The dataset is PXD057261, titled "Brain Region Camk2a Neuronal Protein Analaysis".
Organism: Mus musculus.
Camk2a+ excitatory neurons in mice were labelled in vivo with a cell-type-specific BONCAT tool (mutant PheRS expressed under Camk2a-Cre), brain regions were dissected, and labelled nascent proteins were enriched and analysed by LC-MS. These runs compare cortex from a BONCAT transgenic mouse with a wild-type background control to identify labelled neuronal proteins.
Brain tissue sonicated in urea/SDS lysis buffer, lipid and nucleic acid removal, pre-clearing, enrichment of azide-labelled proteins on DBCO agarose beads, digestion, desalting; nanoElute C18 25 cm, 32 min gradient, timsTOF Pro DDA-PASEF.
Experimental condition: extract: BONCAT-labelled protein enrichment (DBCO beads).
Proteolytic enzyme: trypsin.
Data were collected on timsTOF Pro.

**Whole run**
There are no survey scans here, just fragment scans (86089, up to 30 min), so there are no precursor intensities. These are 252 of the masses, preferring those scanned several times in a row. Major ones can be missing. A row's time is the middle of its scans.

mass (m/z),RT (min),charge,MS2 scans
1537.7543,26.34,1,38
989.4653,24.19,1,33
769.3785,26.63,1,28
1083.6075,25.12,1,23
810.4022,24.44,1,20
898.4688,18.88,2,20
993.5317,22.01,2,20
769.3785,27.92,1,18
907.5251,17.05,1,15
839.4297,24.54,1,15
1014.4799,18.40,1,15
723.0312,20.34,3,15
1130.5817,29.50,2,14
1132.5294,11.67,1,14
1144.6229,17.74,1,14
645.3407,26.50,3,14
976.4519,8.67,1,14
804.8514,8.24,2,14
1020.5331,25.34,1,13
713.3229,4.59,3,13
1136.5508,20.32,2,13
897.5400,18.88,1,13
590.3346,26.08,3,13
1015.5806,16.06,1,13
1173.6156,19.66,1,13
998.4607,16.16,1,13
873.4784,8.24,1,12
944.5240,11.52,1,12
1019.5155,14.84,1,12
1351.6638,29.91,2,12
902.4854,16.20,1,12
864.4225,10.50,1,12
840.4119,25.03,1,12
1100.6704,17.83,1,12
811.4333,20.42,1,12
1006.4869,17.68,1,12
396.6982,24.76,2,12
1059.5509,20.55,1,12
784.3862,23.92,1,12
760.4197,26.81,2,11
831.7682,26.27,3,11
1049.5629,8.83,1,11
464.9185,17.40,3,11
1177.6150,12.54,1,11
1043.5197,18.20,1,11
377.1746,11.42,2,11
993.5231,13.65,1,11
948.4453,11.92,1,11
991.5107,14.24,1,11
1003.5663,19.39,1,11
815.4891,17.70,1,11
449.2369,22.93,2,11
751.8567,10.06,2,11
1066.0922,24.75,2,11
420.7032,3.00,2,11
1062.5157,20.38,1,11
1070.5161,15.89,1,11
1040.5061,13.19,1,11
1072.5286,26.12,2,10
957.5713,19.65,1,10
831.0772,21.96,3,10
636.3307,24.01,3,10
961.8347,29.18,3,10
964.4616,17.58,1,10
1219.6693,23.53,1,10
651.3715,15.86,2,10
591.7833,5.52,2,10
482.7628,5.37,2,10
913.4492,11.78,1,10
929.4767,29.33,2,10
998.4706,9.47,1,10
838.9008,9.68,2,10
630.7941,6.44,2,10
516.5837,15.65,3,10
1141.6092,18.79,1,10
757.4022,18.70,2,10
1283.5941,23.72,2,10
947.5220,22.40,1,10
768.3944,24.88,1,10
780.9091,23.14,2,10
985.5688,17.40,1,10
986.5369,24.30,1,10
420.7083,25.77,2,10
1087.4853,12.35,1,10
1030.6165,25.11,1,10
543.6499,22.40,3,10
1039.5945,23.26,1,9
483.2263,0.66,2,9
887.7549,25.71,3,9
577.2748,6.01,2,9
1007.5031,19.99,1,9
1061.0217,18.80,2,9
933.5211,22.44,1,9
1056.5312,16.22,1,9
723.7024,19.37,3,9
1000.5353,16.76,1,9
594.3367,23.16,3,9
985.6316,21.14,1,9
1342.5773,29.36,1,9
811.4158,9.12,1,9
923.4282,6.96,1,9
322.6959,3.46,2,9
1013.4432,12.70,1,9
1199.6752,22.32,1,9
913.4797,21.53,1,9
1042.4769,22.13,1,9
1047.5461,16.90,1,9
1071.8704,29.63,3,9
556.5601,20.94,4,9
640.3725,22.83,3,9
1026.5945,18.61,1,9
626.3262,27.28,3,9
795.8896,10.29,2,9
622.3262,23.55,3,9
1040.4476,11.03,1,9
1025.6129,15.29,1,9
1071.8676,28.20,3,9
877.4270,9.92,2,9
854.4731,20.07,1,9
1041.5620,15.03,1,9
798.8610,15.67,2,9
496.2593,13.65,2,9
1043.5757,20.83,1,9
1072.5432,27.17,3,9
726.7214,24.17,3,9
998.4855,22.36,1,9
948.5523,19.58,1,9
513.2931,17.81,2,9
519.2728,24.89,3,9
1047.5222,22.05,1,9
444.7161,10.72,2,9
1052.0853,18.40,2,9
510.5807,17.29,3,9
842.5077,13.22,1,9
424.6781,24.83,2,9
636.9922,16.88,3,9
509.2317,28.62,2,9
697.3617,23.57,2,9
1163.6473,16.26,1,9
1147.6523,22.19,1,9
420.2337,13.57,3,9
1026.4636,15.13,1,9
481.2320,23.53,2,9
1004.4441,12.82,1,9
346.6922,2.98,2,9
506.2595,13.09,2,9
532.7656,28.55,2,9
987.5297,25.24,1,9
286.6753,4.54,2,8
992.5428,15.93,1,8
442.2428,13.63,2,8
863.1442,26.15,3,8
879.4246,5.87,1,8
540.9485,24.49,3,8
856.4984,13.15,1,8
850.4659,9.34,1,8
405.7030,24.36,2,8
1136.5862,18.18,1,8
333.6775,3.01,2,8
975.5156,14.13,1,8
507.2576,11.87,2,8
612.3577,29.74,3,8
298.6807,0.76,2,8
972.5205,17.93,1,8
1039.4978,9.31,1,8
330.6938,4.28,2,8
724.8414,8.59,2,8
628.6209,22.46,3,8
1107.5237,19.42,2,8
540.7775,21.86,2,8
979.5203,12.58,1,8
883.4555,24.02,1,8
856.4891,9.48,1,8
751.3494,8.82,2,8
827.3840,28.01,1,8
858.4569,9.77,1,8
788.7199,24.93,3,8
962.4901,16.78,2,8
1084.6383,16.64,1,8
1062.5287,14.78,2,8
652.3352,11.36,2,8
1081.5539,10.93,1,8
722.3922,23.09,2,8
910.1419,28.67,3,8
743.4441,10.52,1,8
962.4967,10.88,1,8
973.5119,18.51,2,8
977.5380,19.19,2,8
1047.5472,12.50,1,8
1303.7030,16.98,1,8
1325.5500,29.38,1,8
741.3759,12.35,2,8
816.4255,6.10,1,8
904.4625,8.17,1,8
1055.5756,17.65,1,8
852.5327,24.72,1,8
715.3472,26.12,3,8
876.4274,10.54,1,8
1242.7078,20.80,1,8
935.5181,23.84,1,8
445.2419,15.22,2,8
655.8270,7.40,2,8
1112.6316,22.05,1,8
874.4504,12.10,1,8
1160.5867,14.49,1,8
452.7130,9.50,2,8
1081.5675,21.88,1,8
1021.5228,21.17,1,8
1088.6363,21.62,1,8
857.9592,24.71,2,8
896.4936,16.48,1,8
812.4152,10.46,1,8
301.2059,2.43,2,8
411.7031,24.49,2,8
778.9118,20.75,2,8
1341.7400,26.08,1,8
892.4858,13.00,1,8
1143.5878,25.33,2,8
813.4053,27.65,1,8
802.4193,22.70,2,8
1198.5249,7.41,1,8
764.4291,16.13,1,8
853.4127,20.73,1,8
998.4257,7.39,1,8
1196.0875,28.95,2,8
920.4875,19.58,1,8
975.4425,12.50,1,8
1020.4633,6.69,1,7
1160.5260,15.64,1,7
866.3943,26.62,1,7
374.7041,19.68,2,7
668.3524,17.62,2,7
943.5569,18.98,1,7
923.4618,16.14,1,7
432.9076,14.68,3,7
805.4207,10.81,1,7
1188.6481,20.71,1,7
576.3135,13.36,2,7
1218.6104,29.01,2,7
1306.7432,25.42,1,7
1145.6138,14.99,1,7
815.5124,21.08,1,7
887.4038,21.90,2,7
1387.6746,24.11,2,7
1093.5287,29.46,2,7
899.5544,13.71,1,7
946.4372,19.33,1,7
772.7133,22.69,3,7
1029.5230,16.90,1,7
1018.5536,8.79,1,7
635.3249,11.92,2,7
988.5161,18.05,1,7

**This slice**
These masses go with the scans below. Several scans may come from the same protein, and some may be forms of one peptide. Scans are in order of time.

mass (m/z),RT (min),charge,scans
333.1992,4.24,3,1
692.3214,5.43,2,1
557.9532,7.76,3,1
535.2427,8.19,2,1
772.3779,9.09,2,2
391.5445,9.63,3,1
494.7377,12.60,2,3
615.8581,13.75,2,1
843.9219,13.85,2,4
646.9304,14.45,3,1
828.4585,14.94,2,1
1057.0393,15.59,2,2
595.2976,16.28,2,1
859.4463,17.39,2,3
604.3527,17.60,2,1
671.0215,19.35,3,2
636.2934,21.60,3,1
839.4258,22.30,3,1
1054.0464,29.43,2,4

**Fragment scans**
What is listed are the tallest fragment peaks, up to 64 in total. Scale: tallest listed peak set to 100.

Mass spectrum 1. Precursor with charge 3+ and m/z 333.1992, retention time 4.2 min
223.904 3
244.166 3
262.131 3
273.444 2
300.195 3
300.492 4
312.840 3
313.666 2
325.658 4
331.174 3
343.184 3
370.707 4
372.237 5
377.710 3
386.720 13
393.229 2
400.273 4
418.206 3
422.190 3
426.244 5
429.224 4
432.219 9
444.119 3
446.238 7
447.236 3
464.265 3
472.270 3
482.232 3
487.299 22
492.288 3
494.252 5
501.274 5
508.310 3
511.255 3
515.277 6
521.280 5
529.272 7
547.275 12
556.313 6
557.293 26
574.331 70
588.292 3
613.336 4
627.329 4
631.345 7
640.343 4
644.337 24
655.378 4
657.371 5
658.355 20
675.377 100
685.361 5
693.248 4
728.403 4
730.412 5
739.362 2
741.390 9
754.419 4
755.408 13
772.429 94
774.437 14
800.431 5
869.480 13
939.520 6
Matches:
1) KPPTSSRPK - 99%
Protein: Surfeit locus protein 6 (Surf6, P70279)
Fragment assignments:
244.166  y2
331.174  int SSR
377.710  b7^2
386.720  y7^2
400.273  y3
426.244  b8^2
432.219  int TSSR
487.299  y4
494.252  b5-17
529.272  int PTSSR
556.313  y5-18
574.331  y5
657.371  y6-18
658.355  y6-17
675.377  y6
754.419  b7
755.408  y7-17
772.429  y7
869.480  y8

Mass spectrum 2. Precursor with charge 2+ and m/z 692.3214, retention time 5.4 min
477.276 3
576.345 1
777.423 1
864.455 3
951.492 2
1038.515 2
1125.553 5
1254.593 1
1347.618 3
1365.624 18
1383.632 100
Matches:
1) EESSSSSNVSSRK - 90%
Protein: Transcription elongation factor A protein 1 (Tcea1, P10711)
Fragment assignments:
477.276  y4
576.345  y5
777.423  y7
864.455  y8
951.492  y9
1038.515  y10
1125.553  y11
1254.593  y12
1383.632  parent

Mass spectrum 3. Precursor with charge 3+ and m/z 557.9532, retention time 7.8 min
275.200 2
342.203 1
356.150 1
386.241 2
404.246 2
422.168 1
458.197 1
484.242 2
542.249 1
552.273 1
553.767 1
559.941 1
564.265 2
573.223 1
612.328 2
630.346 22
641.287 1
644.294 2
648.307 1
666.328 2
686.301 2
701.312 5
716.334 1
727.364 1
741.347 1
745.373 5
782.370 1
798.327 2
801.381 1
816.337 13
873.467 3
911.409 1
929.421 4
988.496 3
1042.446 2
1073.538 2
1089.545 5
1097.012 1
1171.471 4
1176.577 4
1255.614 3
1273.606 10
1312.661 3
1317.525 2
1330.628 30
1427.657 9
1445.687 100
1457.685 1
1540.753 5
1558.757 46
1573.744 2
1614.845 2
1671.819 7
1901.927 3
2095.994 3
Matches:
1) LLDGPSTDKDPEEKK - 99%
Protein: Transcription elongation factor A protein 1 (Tcea1, P10711)
Fragment assignments:
342.203  b3
386.241  y3-18
404.246  y3
484.242  int PEEK
552.273  parent-17^3
612.328  y5-18
630.346  y5
727.364  y6-18
745.373  y6
873.467  y7
988.496  y8
1089.545  y9
1176.577  y10
1255.614  y11-18
1427.657  y13-18
1445.687  y13
1540.753  y14-18
1558.757  y14

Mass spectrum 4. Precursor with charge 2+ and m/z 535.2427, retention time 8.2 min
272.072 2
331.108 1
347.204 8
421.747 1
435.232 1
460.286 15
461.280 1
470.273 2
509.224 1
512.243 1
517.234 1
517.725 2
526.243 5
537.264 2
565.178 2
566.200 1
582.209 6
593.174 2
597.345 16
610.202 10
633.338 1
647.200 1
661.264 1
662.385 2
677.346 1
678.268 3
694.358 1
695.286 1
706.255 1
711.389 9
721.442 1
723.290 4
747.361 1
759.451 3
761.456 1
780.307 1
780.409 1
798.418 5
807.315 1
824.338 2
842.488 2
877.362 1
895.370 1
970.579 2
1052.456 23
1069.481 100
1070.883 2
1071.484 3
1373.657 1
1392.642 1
Matches:
1) C(pyrocam)GASNHLTAR - 75%
Protein: Double zinc ribbon and ankyrin repeat-containing protein 1 (Dzank1, Q8C008), if the peptide is right
Fragment assignments:
272.072  b3
347.204  y3
435.232  y8^2
460.286  y4
526.243  parent-18^2
582.209  a6
593.174  b6-17
597.345  y5
610.202  b6
694.358  y6-17
706.255  b7-17
711.389  y6
723.290  b7
780.409  y7-18
798.418  y7
807.315  b8-17
824.338  b8
877.362  b9-18
895.370  b9
1069.481  parent

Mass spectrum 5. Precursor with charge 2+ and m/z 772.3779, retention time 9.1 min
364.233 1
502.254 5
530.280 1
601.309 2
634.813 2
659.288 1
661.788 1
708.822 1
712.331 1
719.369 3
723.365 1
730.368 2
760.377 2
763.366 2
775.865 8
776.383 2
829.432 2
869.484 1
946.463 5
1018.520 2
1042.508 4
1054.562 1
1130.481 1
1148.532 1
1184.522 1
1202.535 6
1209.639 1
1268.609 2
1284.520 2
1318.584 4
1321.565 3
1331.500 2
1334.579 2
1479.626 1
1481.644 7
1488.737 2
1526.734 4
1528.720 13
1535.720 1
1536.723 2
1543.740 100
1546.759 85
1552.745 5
Matches:
1) LLDGPSTDKDPEEK - 90%
Protein: Transcription elongation factor A protein 1 (Tcea1, P10711)
Fragment assignments:
502.254  y4
634.813  b12^2
659.288  y12^2
763.366  parent-18^2
1042.508  b10
1184.522  y11-18
1202.535  y11
1268.609  b12

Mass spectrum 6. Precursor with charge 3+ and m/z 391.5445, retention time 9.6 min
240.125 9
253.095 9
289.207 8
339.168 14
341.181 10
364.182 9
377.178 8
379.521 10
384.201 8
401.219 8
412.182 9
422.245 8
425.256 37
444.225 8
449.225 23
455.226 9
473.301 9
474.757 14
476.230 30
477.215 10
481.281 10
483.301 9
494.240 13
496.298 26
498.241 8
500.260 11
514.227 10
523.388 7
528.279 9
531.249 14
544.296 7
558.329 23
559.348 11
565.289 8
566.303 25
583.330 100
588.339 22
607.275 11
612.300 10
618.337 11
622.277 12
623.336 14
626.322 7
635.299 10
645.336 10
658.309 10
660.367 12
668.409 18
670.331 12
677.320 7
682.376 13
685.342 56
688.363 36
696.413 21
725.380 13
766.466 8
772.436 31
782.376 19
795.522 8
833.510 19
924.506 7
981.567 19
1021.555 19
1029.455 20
Matches:
1) (pyro)-QLDHISAHLR - 99%
Protein: Double zinc ribbon and ankyrin repeat-containing protein 1 (Dzank1, Q8C008)
Fragment assignments:
339.168  b6^2
425.256  y3
474.757  y8^2
477.215  b4
496.298  y4
566.303  y5-17
583.330  y5
677.320  b6
696.413  y6

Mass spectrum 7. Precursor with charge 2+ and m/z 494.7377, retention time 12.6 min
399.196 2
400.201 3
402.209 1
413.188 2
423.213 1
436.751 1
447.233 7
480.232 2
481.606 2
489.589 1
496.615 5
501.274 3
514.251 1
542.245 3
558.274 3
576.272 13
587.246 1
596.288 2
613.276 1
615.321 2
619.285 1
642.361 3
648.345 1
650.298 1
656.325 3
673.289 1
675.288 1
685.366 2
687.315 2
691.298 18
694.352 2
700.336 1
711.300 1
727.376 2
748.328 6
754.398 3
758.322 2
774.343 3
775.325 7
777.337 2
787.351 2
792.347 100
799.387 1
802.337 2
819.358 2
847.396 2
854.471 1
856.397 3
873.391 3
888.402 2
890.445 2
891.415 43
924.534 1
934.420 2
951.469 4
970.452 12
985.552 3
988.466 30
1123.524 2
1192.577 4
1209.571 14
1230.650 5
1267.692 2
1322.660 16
Matches:
1) PVTDENGTR - 99%
Protein: Sideroflexin-1 (Sfxn1, Q99JR1)
Fragment assignments:
447.233  y4
514.251  a5
542.245  b5
576.272  y5
673.289  y6-18
691.298  y6
774.343  y7-18
775.325  y7-17
792.347  y7
891.415  y8
988.466  parent

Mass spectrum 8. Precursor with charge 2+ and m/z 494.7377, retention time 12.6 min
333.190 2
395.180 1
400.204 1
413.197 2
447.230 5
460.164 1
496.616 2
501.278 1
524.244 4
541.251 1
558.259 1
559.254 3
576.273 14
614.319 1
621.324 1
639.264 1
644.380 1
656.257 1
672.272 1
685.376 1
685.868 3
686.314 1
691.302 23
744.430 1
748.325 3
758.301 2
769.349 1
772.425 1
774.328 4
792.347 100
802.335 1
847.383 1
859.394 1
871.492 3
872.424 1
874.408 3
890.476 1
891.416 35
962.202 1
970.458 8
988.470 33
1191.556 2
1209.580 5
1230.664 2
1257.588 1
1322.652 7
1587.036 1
Same precursor as scan 7 and at about the same time. Shared peaks include scan 7's y4, y5, y6, y7 and y8.
Matches:
1) PVTDENGTR - 99%
Protein: Sideroflexin-1 (Sfxn1, Q99JR1)
Fragment assignments:
333.190  y3
447.230  y4
460.164  int TDEN
558.259  y5-18
576.273  y5
639.264  b6-17
691.302  y6
792.347  y7
891.416  y8
988.470  parent

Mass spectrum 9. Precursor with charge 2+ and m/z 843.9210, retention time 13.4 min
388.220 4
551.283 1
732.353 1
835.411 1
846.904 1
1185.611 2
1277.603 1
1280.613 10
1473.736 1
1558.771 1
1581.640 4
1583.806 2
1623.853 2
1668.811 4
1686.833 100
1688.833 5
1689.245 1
Matches:
1) KDTGTQTSGLFYPSGK - 60%
Protein: Double zinc ribbon and ankyrin repeat-containing protein 1 (Dzank1, Q8C008), if the peptide is right
Fragment assignments:
388.220  y4
551.283  y5
732.353  b7
835.411  parent-17^2
1686.833  parent

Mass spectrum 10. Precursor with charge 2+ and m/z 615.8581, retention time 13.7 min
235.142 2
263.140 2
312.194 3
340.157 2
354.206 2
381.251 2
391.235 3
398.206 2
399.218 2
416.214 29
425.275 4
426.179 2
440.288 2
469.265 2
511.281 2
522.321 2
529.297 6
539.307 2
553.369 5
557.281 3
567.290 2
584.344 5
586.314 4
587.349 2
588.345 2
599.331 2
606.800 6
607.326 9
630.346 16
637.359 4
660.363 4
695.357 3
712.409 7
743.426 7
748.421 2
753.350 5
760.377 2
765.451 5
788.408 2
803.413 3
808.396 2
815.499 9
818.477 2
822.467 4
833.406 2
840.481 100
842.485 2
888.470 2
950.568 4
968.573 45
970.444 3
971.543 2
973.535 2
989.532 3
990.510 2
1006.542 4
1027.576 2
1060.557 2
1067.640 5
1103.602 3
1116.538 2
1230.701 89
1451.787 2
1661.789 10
Matches:
1) YVKPITLPDGK - 99%
Protein: Double zinc ribbon and ankyrin repeat-containing protein 1 (Dzank1, Q8C008)
Fragment assignments:
235.142  a2
263.140  b2
312.194  int PIT
391.235  b3
398.206  y4-18
416.214  y4
425.275  int PITL
440.288  int KPIT
511.281  y5-18
529.297  y5
584.344  b5-17
630.346  y6
637.359  int PITLPD
743.426  y7
815.499  b7
822.467  y8-18
840.481  y8
950.568  y9-18
968.573  y9
1027.576  b9
1067.640  y10
1230.701  parent

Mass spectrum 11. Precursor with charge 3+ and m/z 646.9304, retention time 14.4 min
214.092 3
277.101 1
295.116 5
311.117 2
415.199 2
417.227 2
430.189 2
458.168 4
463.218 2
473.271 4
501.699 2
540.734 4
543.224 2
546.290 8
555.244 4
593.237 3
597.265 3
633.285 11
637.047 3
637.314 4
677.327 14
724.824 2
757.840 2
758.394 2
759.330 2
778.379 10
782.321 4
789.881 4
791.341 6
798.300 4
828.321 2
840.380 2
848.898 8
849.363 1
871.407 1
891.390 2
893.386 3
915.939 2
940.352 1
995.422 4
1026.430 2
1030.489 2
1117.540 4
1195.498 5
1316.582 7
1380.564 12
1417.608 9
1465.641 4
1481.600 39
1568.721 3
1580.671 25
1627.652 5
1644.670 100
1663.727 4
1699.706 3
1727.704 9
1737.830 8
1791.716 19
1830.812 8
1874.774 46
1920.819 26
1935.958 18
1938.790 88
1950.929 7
Matches:
1) FM(ox)YTDWADRDNGEM(ox)R - 85%
Protein: Neuroligin-2 (Nlgn2, Q69ZK9)
Fragment assignments:
277.101  b2-18
295.116  b2
458.168  b3
593.237  b9-17^2
893.386  y7
1380.564  y11
1417.608  y12-64
1481.600  y12
1580.671  y13-64
1627.652  y13-17
1644.670  y13
1727.704  y14-64
1791.716  y14

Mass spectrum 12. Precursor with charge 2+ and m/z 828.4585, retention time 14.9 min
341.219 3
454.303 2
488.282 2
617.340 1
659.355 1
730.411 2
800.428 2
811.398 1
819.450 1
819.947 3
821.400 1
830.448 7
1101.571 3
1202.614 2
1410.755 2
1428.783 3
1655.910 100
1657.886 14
Matches:
1) NILLTNEQLENARK - 90%
Protein: Sideroflexin-1 (Sfxn1, Q99JR1)
Fragment assignments:
341.219  b3
454.303  b4
617.340  y5
819.450  parent-18^2
819.947  parent-17^2
1101.571  y9
1202.614  y10
1428.783  y12
1655.910  parent

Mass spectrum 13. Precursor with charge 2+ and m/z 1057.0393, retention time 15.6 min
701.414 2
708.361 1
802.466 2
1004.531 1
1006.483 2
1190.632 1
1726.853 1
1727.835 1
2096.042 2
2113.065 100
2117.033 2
Matches:
1) SSLVSAYSQSVSDTPESIKK - 90%
Protein: Double zinc ribbon and ankyrin repeat-containing protein 1 (Dzank1, Q8C008)
Fragment assignments:
701.414  y6
708.361  b7
802.466  y7
1004.531  y9
1190.632  y11
1726.853  y16
2113.065  parent

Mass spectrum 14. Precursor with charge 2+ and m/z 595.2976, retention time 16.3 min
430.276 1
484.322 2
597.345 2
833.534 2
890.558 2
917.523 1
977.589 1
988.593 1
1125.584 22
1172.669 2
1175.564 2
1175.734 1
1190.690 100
Matches:
1) C(pyrocam)REM(ox)LAAALR - 35%
Protein: Transcription elongation factor A protein 1 (Tcea1, P10711), if the peptide is right
Fragment assignments:
430.276  y4

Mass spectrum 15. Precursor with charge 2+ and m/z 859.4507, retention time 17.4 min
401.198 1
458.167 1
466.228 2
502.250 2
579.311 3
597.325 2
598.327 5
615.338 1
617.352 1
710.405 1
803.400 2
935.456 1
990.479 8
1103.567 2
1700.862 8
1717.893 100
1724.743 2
Matches:
1) ESIATLLGC(cam)NANAQKK - 90%
Protein: Double zinc ribbon and ankyrin repeat-containing protein 1 (Dzank1, Q8C008)
Fragment assignments:
401.198  b4
502.250  b5
597.325  b6-18
615.338  b6
710.405  b7-18
990.479  y9
1103.567  y10
1717.893  parent

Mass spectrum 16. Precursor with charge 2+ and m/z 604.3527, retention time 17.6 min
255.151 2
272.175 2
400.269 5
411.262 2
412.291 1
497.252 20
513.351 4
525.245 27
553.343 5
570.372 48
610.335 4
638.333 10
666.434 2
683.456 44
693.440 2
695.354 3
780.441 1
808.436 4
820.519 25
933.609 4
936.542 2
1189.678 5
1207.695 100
Matches:
1) (pyro)-QYLHIGLKPR - 99%
Protein: Neuroligin-2 (Nlgn2, Q69ZK9)
Fragment assignments:
272.175  y2
400.269  y3
412.291  int IGLK
497.252  a4
513.351  y4
525.245  b4
553.343  y5-17
570.372  y5
610.335  a5
638.333  b5
666.434  y6-17
683.456  y6
695.354  b6
780.441  a7
808.436  b7
820.519  y7
933.609  y8
936.542  b8
1207.695  parent

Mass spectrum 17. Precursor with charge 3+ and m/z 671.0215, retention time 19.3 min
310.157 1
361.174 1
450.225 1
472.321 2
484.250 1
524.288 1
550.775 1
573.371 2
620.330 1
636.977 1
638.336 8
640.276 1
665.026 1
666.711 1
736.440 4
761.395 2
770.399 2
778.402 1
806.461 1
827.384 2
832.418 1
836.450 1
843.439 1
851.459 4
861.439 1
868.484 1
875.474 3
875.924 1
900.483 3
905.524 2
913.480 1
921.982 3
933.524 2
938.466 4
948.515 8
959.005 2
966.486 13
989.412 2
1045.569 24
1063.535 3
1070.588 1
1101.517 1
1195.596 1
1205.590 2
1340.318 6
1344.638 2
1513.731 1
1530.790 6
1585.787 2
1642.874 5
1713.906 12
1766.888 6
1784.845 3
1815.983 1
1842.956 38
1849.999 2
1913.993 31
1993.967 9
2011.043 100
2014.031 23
Matches:
1) PAEALRPAC(cam)PPDYTLALR - 99%
Protein: Neuroligin-2 (Nlgn2, Q69ZK9)
Fragment assignments:
472.321  y4
573.371  y5
736.440  y6
806.461  b8
851.459  y7
921.982  y16^2
948.515  y8
966.486  b9
1045.569  y9
1063.535  b10
1205.590  y10
1642.874  y14
1713.906  y15
1842.956  y16
1913.993  y17
2011.043  parent

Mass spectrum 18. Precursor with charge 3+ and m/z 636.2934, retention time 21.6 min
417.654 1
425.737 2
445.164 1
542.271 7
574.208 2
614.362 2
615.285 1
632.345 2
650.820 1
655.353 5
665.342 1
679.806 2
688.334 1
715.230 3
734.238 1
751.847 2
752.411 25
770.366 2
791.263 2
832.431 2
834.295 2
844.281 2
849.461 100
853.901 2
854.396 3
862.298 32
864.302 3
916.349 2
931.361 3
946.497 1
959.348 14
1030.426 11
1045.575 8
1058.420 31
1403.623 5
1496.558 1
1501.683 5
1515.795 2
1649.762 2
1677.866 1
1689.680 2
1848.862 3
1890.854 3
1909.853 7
Matches:
1) FC(cam)HEC(cam)GAPVPPIFGYR - 99%
Protein: Double zinc ribbon and ankyrin repeat-containing protein 1 (Dzank1, Q8C008)
Fragment assignments:
445.164  b3
542.271  y4
574.208  b4
655.353  y5
734.238  b5
752.411  y6
791.263  b6
832.431  y7-17
844.281  b7-18
849.461  y7
862.298  b7
959.348  b8
1030.426  a9
1045.575  y9
1058.420  b9

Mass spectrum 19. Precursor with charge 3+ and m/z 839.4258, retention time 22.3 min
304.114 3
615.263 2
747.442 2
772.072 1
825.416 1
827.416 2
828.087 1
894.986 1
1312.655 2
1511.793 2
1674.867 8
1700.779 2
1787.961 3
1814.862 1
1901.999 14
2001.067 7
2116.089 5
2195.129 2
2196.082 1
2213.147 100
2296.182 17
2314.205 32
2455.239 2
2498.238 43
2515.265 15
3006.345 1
Matches:
1) SDTPDVNIYYTLDGSKPDFLKK - 90%
Protein: Double zinc ribbon and ankyrin repeat-containing protein 1 (Dzank1, Q8C008)
Fragment assignments:
304.114  b3
615.263  b6
747.442  y6
772.072  y20^3
1511.793  y13
1674.867  y14
1787.961  y15
1901.999  y16
2001.067  y17
2116.089  y18
2195.129  y19-18
2213.147  y19
2296.182  y20-18
2314.205  y20

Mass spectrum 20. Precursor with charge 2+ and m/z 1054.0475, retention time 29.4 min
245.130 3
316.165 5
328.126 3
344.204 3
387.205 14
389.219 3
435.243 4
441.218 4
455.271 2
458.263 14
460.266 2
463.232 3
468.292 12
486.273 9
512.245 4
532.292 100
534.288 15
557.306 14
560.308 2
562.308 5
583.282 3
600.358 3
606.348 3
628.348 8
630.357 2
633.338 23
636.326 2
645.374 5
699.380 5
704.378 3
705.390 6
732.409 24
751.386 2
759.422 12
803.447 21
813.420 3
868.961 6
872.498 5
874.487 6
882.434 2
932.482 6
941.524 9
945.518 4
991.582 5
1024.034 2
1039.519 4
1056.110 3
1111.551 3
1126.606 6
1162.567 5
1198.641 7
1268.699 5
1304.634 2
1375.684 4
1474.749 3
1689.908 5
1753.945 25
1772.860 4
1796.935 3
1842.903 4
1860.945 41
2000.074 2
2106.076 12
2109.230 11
Matches: no peptide assigned

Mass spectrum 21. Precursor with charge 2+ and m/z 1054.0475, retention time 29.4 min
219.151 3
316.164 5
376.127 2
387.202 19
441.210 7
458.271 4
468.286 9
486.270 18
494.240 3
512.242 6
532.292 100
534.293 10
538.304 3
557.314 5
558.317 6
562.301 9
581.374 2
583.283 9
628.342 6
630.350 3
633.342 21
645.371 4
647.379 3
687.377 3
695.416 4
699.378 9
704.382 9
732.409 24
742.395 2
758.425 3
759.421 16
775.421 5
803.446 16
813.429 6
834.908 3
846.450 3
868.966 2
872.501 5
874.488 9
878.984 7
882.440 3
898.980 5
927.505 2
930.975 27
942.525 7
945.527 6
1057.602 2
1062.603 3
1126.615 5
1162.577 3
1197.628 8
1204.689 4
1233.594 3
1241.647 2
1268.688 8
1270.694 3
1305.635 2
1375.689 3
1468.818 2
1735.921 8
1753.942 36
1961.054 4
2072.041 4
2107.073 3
Matches: unidentified

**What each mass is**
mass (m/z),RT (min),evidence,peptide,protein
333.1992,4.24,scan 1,KPPTSSRPK,Surf6
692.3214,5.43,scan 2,EESSSSSNVSSRK,Tcea1
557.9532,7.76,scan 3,LLDGPSTDKDPEEKK,Tcea1
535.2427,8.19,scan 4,C(pyrocam)GASNHLTAR (uncertain),"Dzank1, if the peptide is right"
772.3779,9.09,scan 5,LLDGPSTDKDPEEK,Tcea1
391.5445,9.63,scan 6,(pyro)-QLDHISAHLR,Dzank1
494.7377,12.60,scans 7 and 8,PVTDENGTR,Sfxn1
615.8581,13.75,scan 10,YVKPITLPDGK,Dzank1
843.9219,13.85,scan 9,KDTGTQTSGLFYPSGK (uncertain),"Dzank1, if the peptide is right"
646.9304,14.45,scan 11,FM(ox)YTDWADRDNGEM(ox)R,Nlgn2
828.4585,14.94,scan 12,NILLTNEQLENARK,Sfxn1
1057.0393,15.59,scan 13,SSLVSAYSQSVSDTPESIKK,Dzank1
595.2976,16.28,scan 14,C(pyrocam)REM(ox)LAAALR (only a guess),"Tcea1, if the peptide is right"
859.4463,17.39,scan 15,ESIATLLGC(cam)NANAQKK,Dzank1
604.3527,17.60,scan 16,(pyro)-QYLHIGLKPR,Nlgn2
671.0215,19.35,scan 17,PAEALRPAC(cam)PPDYTLALR,Nlgn2
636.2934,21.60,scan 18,FC(cam)HEC(cam)GAPVPPIFGYR,Dzank1
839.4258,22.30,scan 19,SDTPDVNIYYTLDGSKPDFLKK,Dzank1
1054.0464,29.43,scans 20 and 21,unknown,-

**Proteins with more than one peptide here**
- Scans 2, 3 and 5: 3 peptides of Transcription elongation factor A protein 1 (Tcea1, P10711). These scans cover residues 76-90 and 105-117 of its 301 residues. Scan 14 may belong here too.
- Scans 6, 10, 13, 15, 18 and 19: 6 peptides of Double zinc ribbon and ankyrin repeat-containing protein 1 (Dzank1, Q8C008). These scans cover residues 36-57, 68-78, 245-260, 509-518, 593-612 and 717-732 of its 778 residues. Scans 4 and 9 may belong here too.
- Scans 7, 8 and 12: 2 peptides of Sideroflexin-1 (Sfxn1, Q99JR1). These scans cover residues 36-49 and 206-214 of its 322 residues.
- Scans 11, 16 and 17: 3 peptides of Neuroligin-2 (Nlgn2, Q69ZK9). These scans cover residues 433-447, 579-588 and 758-775 of its 836 residues.